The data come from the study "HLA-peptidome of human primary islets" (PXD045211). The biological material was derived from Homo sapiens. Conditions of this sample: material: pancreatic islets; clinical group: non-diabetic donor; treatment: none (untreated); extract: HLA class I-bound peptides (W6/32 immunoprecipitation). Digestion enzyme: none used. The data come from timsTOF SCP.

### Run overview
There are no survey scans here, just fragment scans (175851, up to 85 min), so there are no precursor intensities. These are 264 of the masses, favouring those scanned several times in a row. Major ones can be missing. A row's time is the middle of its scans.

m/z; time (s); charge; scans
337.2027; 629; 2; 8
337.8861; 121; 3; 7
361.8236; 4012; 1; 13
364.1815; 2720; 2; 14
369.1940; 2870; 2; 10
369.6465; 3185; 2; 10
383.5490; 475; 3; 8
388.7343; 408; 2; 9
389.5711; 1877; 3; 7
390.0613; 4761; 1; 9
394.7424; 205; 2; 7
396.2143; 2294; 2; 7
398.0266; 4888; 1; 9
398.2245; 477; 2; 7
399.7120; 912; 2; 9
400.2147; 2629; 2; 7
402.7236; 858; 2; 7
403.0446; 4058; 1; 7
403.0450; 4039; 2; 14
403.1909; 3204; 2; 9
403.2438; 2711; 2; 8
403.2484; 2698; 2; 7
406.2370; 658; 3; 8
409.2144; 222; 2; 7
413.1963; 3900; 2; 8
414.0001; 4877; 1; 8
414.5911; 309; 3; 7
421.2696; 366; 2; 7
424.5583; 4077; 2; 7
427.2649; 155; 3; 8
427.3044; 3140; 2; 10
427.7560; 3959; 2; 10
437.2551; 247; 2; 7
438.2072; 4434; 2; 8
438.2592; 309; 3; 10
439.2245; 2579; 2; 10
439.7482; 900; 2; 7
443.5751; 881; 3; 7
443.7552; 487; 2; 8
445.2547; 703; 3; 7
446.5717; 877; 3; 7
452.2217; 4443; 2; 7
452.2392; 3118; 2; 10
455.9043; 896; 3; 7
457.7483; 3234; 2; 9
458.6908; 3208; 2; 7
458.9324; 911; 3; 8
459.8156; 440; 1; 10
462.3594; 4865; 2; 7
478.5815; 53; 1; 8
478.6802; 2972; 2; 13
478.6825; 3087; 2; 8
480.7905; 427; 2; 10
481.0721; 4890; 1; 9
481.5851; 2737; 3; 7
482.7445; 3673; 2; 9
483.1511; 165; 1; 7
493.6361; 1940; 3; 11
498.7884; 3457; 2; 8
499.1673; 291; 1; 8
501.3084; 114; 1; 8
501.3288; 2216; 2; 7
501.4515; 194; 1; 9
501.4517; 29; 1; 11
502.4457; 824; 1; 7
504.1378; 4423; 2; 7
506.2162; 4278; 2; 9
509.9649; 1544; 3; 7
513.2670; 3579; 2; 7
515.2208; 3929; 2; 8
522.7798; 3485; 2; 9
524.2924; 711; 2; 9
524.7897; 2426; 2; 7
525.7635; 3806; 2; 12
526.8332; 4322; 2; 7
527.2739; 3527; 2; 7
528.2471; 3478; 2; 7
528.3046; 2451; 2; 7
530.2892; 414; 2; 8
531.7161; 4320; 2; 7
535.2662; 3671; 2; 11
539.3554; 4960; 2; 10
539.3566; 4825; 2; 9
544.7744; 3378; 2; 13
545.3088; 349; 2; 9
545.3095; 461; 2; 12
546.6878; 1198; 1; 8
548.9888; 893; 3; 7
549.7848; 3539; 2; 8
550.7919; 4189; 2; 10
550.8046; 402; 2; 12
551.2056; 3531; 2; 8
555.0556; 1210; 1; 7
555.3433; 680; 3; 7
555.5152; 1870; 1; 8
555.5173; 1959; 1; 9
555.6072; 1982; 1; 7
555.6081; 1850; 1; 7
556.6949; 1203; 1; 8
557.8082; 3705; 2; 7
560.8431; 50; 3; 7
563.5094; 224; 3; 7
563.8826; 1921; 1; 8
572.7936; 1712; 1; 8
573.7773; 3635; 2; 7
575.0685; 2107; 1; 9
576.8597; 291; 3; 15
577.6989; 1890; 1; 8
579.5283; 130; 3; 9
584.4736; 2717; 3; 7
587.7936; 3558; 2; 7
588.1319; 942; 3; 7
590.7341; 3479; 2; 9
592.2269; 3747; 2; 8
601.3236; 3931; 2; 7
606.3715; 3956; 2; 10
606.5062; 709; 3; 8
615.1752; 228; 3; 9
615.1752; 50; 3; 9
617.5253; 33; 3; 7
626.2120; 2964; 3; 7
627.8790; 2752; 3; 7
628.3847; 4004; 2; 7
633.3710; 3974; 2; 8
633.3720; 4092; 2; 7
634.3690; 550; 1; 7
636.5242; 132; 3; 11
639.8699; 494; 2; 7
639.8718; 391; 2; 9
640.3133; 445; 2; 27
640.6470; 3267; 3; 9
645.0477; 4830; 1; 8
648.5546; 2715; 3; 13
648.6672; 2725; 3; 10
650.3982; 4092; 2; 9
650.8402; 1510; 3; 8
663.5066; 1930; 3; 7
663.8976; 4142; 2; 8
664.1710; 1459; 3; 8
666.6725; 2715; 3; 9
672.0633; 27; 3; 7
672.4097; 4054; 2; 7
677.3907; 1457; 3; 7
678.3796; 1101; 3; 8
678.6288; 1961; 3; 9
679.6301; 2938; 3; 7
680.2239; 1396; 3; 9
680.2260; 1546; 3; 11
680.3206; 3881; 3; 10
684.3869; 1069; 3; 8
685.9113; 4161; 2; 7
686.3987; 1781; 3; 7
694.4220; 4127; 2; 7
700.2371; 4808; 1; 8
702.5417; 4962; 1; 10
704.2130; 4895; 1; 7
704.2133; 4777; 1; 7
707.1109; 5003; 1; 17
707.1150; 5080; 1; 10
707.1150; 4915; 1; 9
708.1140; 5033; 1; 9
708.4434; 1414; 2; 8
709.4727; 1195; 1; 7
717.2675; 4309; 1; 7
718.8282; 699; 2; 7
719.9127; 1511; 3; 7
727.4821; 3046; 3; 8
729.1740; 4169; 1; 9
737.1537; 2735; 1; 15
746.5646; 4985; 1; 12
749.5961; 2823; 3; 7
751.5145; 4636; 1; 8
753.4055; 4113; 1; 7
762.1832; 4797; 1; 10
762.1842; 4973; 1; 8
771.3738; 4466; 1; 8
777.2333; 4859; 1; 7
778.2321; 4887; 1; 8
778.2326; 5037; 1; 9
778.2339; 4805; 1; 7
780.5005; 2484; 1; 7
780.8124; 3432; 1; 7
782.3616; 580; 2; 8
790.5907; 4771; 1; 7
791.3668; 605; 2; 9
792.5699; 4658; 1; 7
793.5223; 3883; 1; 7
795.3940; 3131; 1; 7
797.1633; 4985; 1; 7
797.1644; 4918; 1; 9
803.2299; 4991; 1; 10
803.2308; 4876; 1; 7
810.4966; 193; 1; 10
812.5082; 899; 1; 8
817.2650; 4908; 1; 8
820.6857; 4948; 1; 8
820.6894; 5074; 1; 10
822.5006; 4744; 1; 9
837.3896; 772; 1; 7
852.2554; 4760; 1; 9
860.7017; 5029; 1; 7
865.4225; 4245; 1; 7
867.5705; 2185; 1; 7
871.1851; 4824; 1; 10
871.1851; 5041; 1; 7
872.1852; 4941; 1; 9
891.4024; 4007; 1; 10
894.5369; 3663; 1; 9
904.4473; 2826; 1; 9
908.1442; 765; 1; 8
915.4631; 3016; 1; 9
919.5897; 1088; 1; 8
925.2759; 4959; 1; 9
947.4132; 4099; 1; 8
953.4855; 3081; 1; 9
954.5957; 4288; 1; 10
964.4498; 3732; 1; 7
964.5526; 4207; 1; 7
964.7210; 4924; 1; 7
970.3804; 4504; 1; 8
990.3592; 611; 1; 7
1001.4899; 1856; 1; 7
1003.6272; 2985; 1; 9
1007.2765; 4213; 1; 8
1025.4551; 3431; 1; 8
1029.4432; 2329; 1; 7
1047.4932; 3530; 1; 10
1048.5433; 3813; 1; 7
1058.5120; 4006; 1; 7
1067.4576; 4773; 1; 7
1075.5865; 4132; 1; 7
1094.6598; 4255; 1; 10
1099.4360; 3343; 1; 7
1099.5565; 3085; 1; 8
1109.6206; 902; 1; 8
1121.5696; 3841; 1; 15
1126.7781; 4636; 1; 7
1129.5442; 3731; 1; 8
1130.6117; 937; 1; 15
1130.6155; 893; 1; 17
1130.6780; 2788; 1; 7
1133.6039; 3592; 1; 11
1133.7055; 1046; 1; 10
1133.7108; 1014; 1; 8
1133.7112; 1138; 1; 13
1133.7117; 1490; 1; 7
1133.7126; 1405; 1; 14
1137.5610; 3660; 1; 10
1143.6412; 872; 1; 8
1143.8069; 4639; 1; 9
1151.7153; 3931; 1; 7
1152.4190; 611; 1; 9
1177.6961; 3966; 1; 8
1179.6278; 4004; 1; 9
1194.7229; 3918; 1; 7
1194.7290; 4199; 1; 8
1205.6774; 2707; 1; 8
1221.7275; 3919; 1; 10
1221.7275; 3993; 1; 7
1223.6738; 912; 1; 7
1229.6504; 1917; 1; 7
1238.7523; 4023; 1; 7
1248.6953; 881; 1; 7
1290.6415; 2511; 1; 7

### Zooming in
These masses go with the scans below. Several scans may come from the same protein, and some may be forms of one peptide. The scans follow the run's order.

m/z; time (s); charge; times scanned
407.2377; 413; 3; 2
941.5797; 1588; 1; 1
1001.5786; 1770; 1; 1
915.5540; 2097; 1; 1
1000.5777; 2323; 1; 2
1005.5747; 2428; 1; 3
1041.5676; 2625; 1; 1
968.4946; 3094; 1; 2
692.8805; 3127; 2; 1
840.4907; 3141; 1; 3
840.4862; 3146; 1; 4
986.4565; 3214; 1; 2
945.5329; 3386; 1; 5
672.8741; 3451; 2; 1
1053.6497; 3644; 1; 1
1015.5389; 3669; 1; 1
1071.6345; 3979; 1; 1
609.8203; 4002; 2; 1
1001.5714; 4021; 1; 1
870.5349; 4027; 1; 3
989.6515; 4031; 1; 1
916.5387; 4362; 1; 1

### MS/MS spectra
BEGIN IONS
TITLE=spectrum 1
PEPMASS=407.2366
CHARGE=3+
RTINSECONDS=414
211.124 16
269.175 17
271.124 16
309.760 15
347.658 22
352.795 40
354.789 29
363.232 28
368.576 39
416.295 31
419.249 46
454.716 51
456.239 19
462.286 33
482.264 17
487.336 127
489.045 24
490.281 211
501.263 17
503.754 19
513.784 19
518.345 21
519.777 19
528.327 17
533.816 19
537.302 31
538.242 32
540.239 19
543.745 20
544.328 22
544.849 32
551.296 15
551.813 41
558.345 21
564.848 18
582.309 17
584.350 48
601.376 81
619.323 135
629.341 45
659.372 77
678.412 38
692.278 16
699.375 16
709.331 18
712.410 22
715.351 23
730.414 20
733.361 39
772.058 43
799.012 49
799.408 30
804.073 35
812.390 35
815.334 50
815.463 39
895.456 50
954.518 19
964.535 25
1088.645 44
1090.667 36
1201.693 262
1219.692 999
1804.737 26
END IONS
Peaks accounted for:
* 416.30 = y3 +IRK
* 487.34 = y4 +A
* 601.38 = y5 +N
* 730.41 = y6 +E
* 964.54 = y8 +YA
* 419.25 = b3 +RVY
* 490.28 = b4 +A
* 619.32 = b5 +E
* 733.36 = b6 +N
* 537.30 = b9++ +AIR
* 584.35 = y5-NH3
* 712.41 = y6-H2O
* 715.35 = b6-H2O
* 462.29 = a4
* 1219.69 = precursor
Call: RVYAENAIRK
Estimated probability: 99%

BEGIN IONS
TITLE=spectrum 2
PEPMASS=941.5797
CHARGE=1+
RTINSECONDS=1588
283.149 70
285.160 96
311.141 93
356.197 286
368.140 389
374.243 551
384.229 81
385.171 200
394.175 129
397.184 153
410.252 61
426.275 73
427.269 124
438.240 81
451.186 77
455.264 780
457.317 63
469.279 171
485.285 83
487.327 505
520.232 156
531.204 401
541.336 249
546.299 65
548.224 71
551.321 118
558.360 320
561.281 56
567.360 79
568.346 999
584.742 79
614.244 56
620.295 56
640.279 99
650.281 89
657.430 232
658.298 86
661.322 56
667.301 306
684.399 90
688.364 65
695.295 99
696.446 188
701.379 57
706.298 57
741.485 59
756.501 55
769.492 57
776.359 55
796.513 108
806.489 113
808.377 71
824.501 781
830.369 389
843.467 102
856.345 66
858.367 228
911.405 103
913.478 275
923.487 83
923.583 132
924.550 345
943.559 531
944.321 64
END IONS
Peaks accounted for:
* 374.24 = y3 +KQV
* 487.33 = y4 +I
* 558.36 = y5 +A
* 657.43 = y6 +V
* 756.50 = y7 +V
* 285.16 = b3 +GQV
* 384.23 = b4 +V
* 455.26 = b5 +A
* 568.35 = b6 +I
* 696.45 = b7 +K
* 824.50 = b8 +Q
* 541.34 = y5-NH3
* 438.24 = b5-NH3
* 551.32 = b6-NH3
* 806.49 = b8-H2O
* 427.27 = a5
* 796.51 = a8
* 923.58 = precursor-H2O
* 924.55 = precursor-NH3
Call: GQVVAIKQV
Estimated probability: 95%

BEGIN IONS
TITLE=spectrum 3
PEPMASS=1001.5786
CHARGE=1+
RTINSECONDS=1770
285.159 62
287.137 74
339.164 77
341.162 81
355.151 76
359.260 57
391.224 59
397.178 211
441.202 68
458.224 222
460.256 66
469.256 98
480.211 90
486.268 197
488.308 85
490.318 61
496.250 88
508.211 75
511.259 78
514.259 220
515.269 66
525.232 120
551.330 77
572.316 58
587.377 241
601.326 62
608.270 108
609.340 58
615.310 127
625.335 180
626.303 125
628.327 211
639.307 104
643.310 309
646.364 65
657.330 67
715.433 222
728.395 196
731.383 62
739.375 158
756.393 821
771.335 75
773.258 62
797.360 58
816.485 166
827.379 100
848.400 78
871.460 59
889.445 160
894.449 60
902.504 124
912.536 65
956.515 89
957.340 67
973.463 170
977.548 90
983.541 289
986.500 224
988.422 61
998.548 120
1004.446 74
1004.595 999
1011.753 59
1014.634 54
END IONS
Peaks accounted for:
* 359.26 = y3 +IKV
* 488.31 = y4 +E
* 587.38 = y5 +V
* 715.43 = y6 +Q
* 816.49 = y7 +T
* 287.14 = b3 +GQT
* 514.26 = b5 +QV
* 643.31 = b6 +E
* 756.39 = b7 +I
* 397.18 = b4-H2O
* 496.25 = b5-H2O
* 739.38 = b7-NH3
* 486.27 = a5
* 615.31 = a6
* 728.40 = a7
* 983.54 = precursor-H2O
* 458.22 = int(TQVE)
* 515.27 = b5 13C
Call: GQTQVEIKV
Estimated probability: 99%

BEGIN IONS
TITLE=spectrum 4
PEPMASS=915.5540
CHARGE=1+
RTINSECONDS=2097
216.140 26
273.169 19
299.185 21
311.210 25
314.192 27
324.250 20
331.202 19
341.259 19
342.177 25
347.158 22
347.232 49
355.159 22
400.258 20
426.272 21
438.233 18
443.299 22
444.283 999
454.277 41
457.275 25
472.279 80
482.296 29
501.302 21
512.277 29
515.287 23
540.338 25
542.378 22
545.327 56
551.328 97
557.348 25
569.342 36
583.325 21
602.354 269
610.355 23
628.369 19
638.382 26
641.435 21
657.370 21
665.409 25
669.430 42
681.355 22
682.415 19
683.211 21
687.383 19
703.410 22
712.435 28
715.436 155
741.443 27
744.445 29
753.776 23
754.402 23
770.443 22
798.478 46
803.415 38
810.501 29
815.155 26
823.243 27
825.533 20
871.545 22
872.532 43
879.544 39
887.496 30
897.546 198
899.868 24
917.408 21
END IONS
Peaks accounted for:
* 347.23 = y3 +LSK
* 444.28 = y4 +P
* 545.33 = y5 +T
* 602.35 = y6 +G
* 715.44 = y7 +L
* 472.28 = b5
* 682.42 = b7 +PL
* 426.27 = y4-H2O
* 810.50 = y8-H2O
* 551.33 = b6-H2O
* 897.55 = precursor-H2O
Call: SILGTPLSK
Estimated probability: 98%

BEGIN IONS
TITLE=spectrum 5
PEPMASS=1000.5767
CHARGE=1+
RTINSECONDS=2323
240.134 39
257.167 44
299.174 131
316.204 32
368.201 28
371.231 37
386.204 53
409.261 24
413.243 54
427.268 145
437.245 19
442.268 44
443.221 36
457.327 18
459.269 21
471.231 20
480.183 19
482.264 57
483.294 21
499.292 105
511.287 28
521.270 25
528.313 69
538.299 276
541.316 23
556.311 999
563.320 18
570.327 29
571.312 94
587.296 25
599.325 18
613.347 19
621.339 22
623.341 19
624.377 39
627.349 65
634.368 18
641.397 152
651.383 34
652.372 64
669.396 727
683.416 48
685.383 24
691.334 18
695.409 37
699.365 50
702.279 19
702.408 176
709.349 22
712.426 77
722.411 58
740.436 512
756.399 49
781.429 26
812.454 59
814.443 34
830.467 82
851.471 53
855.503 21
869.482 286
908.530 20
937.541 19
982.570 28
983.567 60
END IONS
Peaks accounted for:
* 702.41 = y6
* 830.47 = y7 +Q
* 299.17 = b3 +GLQ
* 427.27 = b4 +K
* 556.31 = b5 +E
* 669.40 = b6 +I
* 740.44 = b7 +A
* 869.48 = b8 +E
* 685.38 = y6-NH3
* 812.45 = y7-H2O
* 409.26 = b4-H2O
* 538.30 = b5-H2O
* 651.38 = b6-H2O
* 652.37 = b6-NH3
* 851.47 = b8-H2O
* 528.31 = a5
* 641.40 = a6
* 982.57 = precursor-H2O
* 257.17 = int(QK)
* 368.20 = int(QKE-H2O)
* 371.23 = int(KEI)
* 386.20 = int(QKE)
* 442.27 = int(KEIA)
* 443.22 = int(EIAE)
* 499.29 = int(LQKE)
Call: GLQKEIAEL
Estimated probability: 99%

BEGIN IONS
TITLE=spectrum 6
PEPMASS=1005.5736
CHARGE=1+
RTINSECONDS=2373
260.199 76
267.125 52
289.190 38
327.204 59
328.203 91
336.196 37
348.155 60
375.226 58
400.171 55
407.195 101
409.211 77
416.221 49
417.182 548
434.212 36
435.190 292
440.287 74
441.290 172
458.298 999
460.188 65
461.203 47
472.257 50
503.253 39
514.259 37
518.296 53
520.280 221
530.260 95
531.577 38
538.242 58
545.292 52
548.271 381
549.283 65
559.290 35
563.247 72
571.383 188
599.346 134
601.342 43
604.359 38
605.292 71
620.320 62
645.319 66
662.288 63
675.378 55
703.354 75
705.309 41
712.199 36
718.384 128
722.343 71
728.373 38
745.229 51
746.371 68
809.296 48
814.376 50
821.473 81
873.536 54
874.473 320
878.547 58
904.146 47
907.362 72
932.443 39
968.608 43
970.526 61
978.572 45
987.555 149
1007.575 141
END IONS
Peaks accounted for:
* 260.20 = y2 +KL
* 458.30 = y4 +PT
* 571.38 = y5 +L
* 821.47 = y7 +SY
* 435.19 = b4
* 548.27 = b5 +L
* 645.32 = b6 +P
* 746.37 = b7 +T
* 874.47 = b8 +K
* 440.29 = y4-H2O
* 417.18 = b4-H2O
* 530.26 = b5-H2O
* 728.37 = b7-H2O
* 407.20 = a4
* 520.28 = a5
* 718.38 = a7
* 987.56 = precursor-H2O
* 327.20 = int(PTK)
* 348.16 = int(PSY)
* 549.28 = b5 13C
Call: SPSYLPTKL
Estimated probability: 99%

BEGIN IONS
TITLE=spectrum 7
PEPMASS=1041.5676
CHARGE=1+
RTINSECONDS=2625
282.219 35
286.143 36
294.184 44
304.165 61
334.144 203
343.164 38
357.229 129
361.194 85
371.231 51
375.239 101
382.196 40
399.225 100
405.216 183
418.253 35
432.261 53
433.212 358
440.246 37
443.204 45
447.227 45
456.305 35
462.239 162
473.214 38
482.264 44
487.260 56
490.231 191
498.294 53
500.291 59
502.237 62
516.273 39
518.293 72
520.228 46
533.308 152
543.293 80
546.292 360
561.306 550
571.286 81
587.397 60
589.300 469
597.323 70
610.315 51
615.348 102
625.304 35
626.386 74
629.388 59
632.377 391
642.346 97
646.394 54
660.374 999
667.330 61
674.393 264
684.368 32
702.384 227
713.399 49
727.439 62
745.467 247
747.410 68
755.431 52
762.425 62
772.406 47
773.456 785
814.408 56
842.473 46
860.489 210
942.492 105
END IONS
Peaks accounted for:
* 382.20 = y3 +ISY
* 610.32 = y5 +EV
* 667.33 = y6 +G
* 814.41 = y7 +F
* 942.49 = y8 +K
* 375.24 = b3 +VKF
* 432.26 = b4 +G
* 561.31 = b5 +E
* 660.37 = b6 +V
* 773.46 = b7 +I
* 860.49 = b8 +S
* 543.29 = b5-H2O
* 842.47 = b8-H2O
* 533.31 = a5
* 632.38 = a6
* 745.47 = a7
* 286.14 = int(GEV)
* 334.14 = int(FGE)
* 399.23 = int(GEVI)
* 433.21 = int(FGEV)
* 462.24 = int(KFGE)
Call: VKFGEVISY
Estimated probability: 98%

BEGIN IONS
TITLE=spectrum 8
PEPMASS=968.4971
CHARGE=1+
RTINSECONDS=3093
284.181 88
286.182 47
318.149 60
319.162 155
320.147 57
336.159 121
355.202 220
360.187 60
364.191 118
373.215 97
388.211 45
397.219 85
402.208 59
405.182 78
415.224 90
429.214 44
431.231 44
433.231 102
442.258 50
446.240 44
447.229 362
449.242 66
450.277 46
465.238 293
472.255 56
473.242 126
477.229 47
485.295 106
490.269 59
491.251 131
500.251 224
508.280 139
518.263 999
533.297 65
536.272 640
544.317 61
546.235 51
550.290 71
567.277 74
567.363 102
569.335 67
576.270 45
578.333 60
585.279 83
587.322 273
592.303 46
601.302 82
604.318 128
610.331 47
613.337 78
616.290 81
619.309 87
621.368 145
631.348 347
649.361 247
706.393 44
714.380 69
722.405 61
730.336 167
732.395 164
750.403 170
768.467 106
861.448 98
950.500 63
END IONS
Peaks accounted for:
* 320.15 = y3 +TEA
* 433.23 = y4 +L
* 364.19 = b3 +SLY
* 465.24 = b4 +T
* 536.27 = b5 +A
* 649.36 = b6 +L
* 750.40 = b7 +T
* 415.22 = y4-H2O
* 447.23 = b4-H2O
* 518.26 = b5-H2O
* 631.35 = b6-H2O
* 732.40 = b7-H2O
* 861.45 = b8-H2O
* 508.28 = a5
* 621.37 = a6
* 722.41 = a7
* 950.50 = precursor-H2O
* 286.18 = int(TAL)
* 318.15 = int(YTA-H2O)
* 336.16 = int(YTA)
* 449.24 = int(LYTA)
Call: SLYTALTEA
Estimated probability: 99%

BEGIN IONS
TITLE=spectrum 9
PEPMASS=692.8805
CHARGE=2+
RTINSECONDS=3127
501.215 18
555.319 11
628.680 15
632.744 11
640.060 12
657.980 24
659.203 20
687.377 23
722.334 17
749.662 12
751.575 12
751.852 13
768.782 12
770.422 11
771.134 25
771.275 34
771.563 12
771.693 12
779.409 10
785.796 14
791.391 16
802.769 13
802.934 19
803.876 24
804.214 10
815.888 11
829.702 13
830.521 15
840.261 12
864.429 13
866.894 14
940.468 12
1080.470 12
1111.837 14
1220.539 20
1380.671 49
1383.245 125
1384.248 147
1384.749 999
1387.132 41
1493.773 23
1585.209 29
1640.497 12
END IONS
Peaks accounted for: none
Call: no reliable match

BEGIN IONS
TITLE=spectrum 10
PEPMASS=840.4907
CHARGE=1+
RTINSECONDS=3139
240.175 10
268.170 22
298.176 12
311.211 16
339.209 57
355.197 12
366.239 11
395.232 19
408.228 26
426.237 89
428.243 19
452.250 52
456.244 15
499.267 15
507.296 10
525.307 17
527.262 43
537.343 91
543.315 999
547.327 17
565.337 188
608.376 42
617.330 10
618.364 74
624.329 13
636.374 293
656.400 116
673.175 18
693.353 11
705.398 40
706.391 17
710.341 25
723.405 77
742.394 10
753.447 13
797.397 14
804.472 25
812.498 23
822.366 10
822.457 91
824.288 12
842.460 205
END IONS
Peaks accounted for:
* 543.32 = y6
* 656.40 = y7 +L
* 753.45 = y8 +P
* 298.18 = b3 +SPL
* 395.23 = b4 +P
* 452.25 = b5 +G
* 565.34 = b6 +L
* 636.37 = b7 +A
* 723.41 = b8 +S
* 525.31 = y6-H2O
* 547.33 = b6-H2O
* 618.36 = b7-H2O
* 705.40 = b8-H2O
* 537.34 = a6
* 608.38 = a7
* 268.17 = int(LPG)
* 339.21 = int(PGLA)
* 426.24 = int(PGLAS)
* 706.39 = b8-H2O 13C
Call: SPLPGLASV
Estimated probability: 99%

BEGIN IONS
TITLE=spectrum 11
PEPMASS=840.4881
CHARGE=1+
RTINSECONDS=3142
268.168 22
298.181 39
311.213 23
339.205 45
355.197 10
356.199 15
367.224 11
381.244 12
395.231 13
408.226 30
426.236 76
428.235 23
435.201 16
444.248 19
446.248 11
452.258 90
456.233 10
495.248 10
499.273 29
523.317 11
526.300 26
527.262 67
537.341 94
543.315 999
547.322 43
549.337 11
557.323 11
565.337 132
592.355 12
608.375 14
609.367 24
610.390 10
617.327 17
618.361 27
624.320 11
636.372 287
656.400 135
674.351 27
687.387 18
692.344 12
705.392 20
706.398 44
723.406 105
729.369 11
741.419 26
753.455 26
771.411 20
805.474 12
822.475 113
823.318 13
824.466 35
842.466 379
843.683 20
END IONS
Same precursor as scan 10 and at about the same time. Recurring here: scan 10's b4, b5, b6, b7, b8, y6, y7 and y8.
Peaks accounted for:
* 543.32 = y6
* 656.40 = y7 +L
* 753.46 = y8 +P
* 298.18 = b3 +SPL
* 395.23 = b4 +P
* 452.26 = b5 +G
* 565.34 = b6 +L
* 636.37 = b7 +A
* 723.41 = b8 +S
* 547.32 = b6-H2O
* 618.36 = b7-H2O
* 705.39 = b8-H2O
* 537.34 = a6
* 608.38 = a7
* 822.48 = precursor-H2O
* 268.17 = int(LPG)
* 339.21 = int(PGLA)
* 426.24 = int(PGLAS)
* 549.34 = int(PLPGLA)
Call: SPLPGLASV
Estimated probability: 99%

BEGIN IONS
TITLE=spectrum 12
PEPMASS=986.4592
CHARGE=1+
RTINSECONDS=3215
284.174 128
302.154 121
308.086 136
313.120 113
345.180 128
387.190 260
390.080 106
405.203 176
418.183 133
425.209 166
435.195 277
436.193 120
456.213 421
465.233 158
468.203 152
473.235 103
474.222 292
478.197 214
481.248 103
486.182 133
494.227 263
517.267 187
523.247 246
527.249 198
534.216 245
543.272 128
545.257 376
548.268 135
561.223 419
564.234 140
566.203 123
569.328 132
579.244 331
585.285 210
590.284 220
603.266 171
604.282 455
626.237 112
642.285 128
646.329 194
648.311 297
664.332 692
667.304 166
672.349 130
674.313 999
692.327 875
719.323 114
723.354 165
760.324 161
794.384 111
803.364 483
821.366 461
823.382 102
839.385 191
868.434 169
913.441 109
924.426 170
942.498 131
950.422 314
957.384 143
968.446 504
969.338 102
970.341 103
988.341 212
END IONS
Peaks accounted for:
* 465.23 = y4
* 667.30 = y6 +DS
* 839.39 = y8 +AT
* 435.20 = b4
* 579.24 = b6 +SG
* 692.33 = b7 +L
* 821.37 = b8 +E
* 561.22 = b6-H2O
* 674.31 = b7-H2O
* 803.36 = b8-H2O
* 664.33 = a7
* 968.45 = precursor-H2O
* 387.19 = int(SGLE)
* 436.19 = b4 13C
Call: FATDSGLEF
Estimated probability: 98%

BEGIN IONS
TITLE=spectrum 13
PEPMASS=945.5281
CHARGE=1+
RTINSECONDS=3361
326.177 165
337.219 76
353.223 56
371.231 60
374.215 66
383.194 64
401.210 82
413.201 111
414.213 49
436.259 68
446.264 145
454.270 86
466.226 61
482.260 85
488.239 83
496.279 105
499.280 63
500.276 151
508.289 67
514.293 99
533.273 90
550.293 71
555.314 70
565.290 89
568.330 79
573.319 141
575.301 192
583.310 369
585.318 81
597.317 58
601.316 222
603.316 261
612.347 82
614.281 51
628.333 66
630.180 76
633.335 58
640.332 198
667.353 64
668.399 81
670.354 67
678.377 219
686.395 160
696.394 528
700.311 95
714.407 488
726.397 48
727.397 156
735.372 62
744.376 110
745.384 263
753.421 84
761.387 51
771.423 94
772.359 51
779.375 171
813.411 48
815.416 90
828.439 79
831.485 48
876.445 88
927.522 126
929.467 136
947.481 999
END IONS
Peaks accounted for:
* 446.26 = y5
* 575.30 = y6 +E
* 745.38 = y8 +GI
* 371.23 = b4
* 500.28 = b5 +E
* 601.32 = b6 +T
* 714.41 = b7 +L
* 771.42 = b8 +G
* 828.44 = b9 +G
* 670.35 = y7-H2O
* 727.40 = y8-H2O
* 482.26 = b5-H2O
* 583.31 = b6-H2O
* 696.39 = b7-H2O
* 753.42 = b8-H2O
* 573.32 = a6
* 927.52 = precursor-H2O
Call: SLGIETLGGV
Estimated probability: 99%

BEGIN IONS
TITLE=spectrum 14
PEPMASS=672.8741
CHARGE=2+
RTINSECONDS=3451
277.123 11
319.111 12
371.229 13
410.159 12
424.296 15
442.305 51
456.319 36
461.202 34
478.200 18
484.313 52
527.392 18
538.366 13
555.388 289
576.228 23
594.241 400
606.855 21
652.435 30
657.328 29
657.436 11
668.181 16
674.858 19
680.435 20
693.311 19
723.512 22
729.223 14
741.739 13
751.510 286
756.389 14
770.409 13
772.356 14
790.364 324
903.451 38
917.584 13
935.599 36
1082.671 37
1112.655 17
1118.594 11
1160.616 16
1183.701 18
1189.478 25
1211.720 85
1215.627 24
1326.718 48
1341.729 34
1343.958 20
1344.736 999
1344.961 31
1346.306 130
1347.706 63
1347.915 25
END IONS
Peaks accounted for:
* 410.16 = y3 +FED
* 594.24 = y5 +PS
* 693.31 = y6 +V
* 790.36 = y7 +P
* 903.45 = y8 +L
* 442.31 = b4
* 555.39 = b5 +L
* 652.44 = b6 +P
* 751.51 = b7 +V
* 935.60 = b9 +PS
* 1082.67 = b10 +F
* 1211.72 = b11 +E
* 576.23 = y5-H2O
* 772.36 = y7-H2O
* 424.30 = b4-H2O
* 538.37 = b5-NH3
* 917.58 = b9-H2O
* 527.39 = a5
* 723.51 = a7
* 1183.70 = a11
* 1344.74 = precursor
* 277.12 = int(FE)
* 456.32 = int(KTLL)
* 461.20 = int(PSFE)
* 657.33 = int(PVPSFE)
Call: VKTLLPVPSFED
Estimated probability: 99%

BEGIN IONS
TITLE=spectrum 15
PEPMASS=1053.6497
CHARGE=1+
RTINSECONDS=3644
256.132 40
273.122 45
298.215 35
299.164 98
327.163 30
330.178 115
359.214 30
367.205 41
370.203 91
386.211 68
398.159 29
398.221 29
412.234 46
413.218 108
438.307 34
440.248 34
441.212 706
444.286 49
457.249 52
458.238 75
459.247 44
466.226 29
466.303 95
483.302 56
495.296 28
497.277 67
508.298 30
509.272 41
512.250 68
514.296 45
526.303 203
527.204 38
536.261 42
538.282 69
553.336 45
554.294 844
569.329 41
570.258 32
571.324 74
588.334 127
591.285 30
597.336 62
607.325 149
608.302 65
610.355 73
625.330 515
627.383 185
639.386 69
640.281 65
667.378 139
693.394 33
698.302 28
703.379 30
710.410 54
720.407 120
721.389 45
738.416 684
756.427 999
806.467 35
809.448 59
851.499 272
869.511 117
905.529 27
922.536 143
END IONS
Peaks accounted for:
* 444.29 = y4
* 588.33 = y6 +SG
* 756.43 = y8 +PA
* 869.51 = y9 +L
* 298.22 = b3 +ALL
* 466.30 = b5 +PA
* 553.34 = b6 +S
* 610.36 = b7 +G
* 738.42 = b8 +Q
* 851.50 = b9 +I
* 922.54 = b10 +A
* 720.41 = b8-H2O
* 721.39 = b8-NH3
* 438.31 = a5
* 256.13 = int(PAS)
* 273.12 = int(SGQ)
* 370.20 = int(GQIA)
* 441.21 = int(PASGQ)
* 554.29 = int(PASGQI)
Call: ALLPASGQIAL
Estimated probability: 99%

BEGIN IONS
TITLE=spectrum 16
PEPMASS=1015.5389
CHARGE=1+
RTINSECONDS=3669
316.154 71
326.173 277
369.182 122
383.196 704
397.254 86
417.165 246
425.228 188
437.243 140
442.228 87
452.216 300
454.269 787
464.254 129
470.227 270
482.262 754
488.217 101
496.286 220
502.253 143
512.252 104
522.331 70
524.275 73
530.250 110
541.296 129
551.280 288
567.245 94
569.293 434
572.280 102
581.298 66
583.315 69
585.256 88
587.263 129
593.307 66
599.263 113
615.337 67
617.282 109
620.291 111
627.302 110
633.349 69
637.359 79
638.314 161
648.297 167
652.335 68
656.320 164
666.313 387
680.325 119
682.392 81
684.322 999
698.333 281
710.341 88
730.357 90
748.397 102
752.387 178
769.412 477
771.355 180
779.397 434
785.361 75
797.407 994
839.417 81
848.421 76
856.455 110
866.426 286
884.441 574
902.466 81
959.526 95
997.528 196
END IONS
Peaks accounted for:
* 633.35 = y6
* 383.20 = b4
* 482.26 = b5 +V
* 569.29 = b6 +S
* 684.32 = b7 +D
* 797.41 = b8 +L
* 884.44 = b9 +S
* 615.34 = y6-H2O
* 730.36 = y7-H2O
* 464.25 = b5-H2O
* 551.28 = b6-H2O
* 666.31 = b7-H2O
* 779.40 = b8-H2O
* 866.43 = b9-H2O
* 454.27 = a5
* 541.30 = a6
* 656.32 = a7
* 769.41 = a8
* 856.46 = a9
* 997.53 = precursor-H2O
* 316.15 = int(SDL)
* 326.17 = int(PID)
* 417.17 = int(DVSD)
* 627.30 = int(PIDVSD)
Call: GPIDVSDLSL
Estimated probability: 99%

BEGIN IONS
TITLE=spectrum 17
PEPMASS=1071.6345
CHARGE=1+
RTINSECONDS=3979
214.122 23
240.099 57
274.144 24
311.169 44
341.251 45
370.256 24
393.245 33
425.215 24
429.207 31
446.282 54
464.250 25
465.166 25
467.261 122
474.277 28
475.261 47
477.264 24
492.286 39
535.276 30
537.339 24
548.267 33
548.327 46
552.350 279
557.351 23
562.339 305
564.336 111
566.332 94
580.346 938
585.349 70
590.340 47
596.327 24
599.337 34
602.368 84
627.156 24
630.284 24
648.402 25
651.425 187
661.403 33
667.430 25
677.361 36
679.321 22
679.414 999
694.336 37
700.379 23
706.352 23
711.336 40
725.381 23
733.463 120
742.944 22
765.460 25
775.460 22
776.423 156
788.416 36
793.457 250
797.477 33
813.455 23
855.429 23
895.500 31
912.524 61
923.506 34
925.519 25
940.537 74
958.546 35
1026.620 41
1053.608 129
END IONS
Peaks accounted for:
* 492.29 = y4
* 733.46 = y6 +KL
* 240.10 = b2 +[Gln->pyro-Glu]-QQ
* 467.26 = b4 +VK
* 580.35 = b5 +L
* 679.41 = b6 +V
* 793.46 = b7 +N
* 940.54 = b8 +F
* 474.28 = y4-H2O
* 475.26 = y4-NH3
* 562.34 = b5-H2O
* 661.40 = b6-H2O
* 776.42 = b7-NH3
* 923.51 = b8-NH3
* 311.17 = a3
* 552.35 = a5
* 651.43 = a6
* 765.46 = a7
* 912.52 = a8
* 1053.61 = precursor-H2O
* 214.12 = int(VN)
* 341.25 = int(VKL)
Call: [Gln->pyro-Glu]-QQVKLVNFI
Estimated probability: 99%

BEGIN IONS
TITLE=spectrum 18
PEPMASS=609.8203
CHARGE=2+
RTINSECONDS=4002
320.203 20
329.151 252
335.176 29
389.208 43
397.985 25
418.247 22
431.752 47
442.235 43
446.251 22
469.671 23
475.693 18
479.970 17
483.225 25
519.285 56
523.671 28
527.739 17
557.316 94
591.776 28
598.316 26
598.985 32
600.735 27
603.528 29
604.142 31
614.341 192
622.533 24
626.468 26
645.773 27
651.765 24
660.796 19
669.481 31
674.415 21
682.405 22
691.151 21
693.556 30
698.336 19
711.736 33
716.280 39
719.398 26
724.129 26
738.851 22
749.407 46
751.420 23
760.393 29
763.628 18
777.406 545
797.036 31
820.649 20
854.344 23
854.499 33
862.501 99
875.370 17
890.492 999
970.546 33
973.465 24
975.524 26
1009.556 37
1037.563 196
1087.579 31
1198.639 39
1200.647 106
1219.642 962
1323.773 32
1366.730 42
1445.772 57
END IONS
Peaks accounted for:
* 329.15 = y2 +FY
* 442.24 = y3 +L
* 557.32 = b4
* 614.34 = b5 +G
* 777.41 = b6 +Y
* 389.21 = b6++
* 890.49 = b7 +L
* 1037.56 = b8 +F
* 519.29 = b8++
* 749.41 = a6
* 862.50 = a7
* 1009.56 = a8
Call: RTWLGYLFY
Estimated probability: 85%

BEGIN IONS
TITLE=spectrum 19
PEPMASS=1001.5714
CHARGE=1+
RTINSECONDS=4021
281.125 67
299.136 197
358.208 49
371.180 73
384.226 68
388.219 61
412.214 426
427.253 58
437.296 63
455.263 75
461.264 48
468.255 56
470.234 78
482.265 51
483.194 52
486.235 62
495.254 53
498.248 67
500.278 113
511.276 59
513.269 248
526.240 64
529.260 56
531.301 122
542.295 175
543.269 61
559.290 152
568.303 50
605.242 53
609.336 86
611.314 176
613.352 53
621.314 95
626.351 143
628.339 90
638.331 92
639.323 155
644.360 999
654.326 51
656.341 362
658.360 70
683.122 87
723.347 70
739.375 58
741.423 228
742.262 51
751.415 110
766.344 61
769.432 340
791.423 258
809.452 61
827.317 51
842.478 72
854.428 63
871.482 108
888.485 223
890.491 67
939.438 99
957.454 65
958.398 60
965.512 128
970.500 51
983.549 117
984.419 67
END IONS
Peaks accounted for:
* 644.36 = y6
* 791.42 = y7 +F
* 888.49 = y8 +P
* 358.21 = b3 +LPF
* 455.26 = b4 +P
* 542.30 = b5 +S
* 656.34 = b6 +N
* 769.43 = b7 +I
* 626.35 = y6-H2O
* 638.33 = b6-H2O
* 639.32 = b6-NH3
* 751.42 = b7-H2O
* 628.34 = a6
* 741.42 = a7
* 983.55 = precursor-H2O
* 281.13 = int(PSN-H2O)
* 299.14 = int(PSN)
* 412.21 = int(PSNI)
* 513.27 = int(PSNIT)
Call: LPFPSNITL
Estimated probability: 99%

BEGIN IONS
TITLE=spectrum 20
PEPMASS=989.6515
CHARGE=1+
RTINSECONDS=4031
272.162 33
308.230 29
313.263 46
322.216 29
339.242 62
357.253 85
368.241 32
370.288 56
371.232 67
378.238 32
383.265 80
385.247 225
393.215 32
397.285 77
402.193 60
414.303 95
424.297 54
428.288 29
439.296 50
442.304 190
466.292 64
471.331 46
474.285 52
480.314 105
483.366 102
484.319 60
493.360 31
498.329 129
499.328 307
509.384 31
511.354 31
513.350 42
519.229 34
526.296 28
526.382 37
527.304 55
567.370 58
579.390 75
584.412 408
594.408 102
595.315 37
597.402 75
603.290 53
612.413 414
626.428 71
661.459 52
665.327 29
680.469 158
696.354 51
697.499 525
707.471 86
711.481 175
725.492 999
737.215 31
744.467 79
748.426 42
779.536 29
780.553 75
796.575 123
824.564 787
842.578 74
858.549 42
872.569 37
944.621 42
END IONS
Peaks accounted for:
* 378.24 = y3 +LVF
* 442.30 = b4
* 499.33 = b5 +G
* 612.41 = b6 +L
* 725.49 = b7 +L
* 824.56 = b8 +V
* 744.47 = y7-H2O
* 424.30 = b4-H2O
* 594.41 = b6-H2O
* 707.47 = b7-H2O
* 414.30 = a4
* 471.33 = a5
* 584.41 = a6
* 697.50 = a7
* 796.58 = a8
* 272.16 = int(TLG)
* 371.23 = int(VTLG)
* 383.27 = int(GLLV)
* 385.25 = int(TLGL)
* 397.29 = int(LGLL)
Call: KVTLGLLVF
Estimated probability: 95%

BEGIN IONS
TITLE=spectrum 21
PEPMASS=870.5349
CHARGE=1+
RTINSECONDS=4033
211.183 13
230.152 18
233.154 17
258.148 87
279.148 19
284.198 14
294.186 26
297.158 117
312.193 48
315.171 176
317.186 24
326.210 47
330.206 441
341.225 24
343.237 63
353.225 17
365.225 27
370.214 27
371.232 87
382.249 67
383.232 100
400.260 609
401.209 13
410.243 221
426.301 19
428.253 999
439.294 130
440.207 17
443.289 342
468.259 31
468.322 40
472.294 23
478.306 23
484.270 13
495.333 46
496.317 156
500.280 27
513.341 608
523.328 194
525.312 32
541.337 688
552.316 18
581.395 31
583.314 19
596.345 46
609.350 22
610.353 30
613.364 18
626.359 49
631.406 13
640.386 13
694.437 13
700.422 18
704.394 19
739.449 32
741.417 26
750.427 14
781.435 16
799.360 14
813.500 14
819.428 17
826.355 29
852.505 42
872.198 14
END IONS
Peaks accounted for:
* 233.15 = y2 +TL
* 330.21 = y3 +P
* 443.29 = y4 +I
* 700.42 = y7 +SGI
* 813.50 = y8 +L
* 258.15 = b3 +GLS
* 315.17 = b4 +G
* 428.25 = b5 +I
* 541.34 = b6 +I
* 739.45 = b8 +PT
* 312.19 = y3-H2O
* 297.16 = b4-H2O
* 410.24 = b5-H2O
* 523.33 = b6-H2O
* 230.15 = a3
* 400.26 = a5
* 513.34 = a6
* 852.51 = precursor-H2O
* 284.20 = int(GII)
* 371.23 = int(LSGI)
Call: GLSGIIPTL
Estimated probability: 99%

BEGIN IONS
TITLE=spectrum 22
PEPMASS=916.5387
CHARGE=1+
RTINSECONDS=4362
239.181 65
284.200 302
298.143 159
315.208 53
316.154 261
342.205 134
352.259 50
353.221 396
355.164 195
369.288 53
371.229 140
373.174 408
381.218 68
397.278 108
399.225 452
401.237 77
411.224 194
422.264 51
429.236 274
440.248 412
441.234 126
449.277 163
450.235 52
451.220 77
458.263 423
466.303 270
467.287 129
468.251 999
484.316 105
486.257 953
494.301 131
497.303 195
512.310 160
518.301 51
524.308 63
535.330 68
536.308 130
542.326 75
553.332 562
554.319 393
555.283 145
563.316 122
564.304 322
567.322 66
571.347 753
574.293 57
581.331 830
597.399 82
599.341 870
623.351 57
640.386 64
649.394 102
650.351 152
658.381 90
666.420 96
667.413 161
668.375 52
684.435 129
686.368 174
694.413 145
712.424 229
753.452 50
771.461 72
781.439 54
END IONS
Peaks accounted for:
* 284.20 = b3 +GLL
* 399.23 = b4 +D
* 486.26 = b5 +S
* 599.34 = b6 +I
* 712.42 = b7 +L
* 381.22 = b4-H2O
* 468.25 = b5-H2O
* 581.33 = b6-H2O
* 694.41 = b7-H2O
* 781.44 = b8-H2O
* 371.23 = a4
* 458.26 = a5
* 571.35 = a6
* 684.44 = a7
* 298.14 = int(LDS-H2O)
* 316.15 = int(LDS)
* 342.21 = int(LLD)
* 401.24 = int(SILS)
* 429.24 = int(LLDS)
Call: GLLDSILSV
Estimated probability: 95%

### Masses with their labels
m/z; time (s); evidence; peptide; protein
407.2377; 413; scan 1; RVYAENAIRK; CHMP1A
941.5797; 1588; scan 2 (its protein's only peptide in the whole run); GQVVAIKQV; STK3 (rests on one peptide)
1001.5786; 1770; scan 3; GQTQVEIKV; HSPA9
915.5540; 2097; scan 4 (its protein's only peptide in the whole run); SILGTPLSK; MTMR10 (rests on one peptide)
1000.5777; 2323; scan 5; GLQKEIAEL; FOSL2
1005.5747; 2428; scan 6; SPSYLPTKL; HEATR5A
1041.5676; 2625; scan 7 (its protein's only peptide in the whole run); VKFGEVISY; MGMT (rests on one peptide)
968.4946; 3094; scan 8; SLYTALTEA; MAN2A1
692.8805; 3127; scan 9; unlabelled; -
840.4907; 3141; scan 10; SPLPGLASV; FOSL2
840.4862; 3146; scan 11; SPLPGLASV; FOSL2
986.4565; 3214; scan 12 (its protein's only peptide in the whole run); FATDSGLEF; ZNF592 (rests on one peptide)
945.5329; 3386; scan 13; SLGIETLGGV; HSPA9
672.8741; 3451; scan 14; VKTLLPVPSFED; MRPL16
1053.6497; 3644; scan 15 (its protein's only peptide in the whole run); ALLPASGQIAL; EXOSC4 (rests on one peptide)
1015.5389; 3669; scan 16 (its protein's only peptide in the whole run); GPIDVSDLSL; NFE2L2 (rests on one peptide)
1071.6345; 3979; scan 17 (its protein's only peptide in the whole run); [Gln->pyro-Glu]-QQVKLVNFI; ZNF277 (rests on one peptide)
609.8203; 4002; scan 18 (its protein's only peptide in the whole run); RTWLGYLFY; PNKD (rests on one peptide)
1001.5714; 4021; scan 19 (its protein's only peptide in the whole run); LPFPSNITL; TEP1 (rests on one peptide)
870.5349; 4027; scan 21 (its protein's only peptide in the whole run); GLSGIIPTL; ADIPOR2 (rests on one peptide)
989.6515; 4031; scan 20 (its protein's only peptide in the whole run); KVTLGLLVF; FXYD3 (rests on one peptide)
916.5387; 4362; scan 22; GLLDSILSV; HEATR5A

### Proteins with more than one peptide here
- Scans 3 and 13: 2 peptides of Stress-70 protein, mitochondrial (HSPA9, P38646). These scans cover residues 444-453 and 478-486 of its 679 residues.
- Scans 5, 10 and 11: 2 peptides of Fos-related antigen 2 (FOSL2, P15408). These scans cover residues 83-91 and 165-173 of its 326 residues.
- Scans 6 and 22: 2 peptides of HEAT repeat-containing protein 5A (HEATR5A, Q86XA9). These scans cover residues 105-113 and 443-451 of its 2040 residues.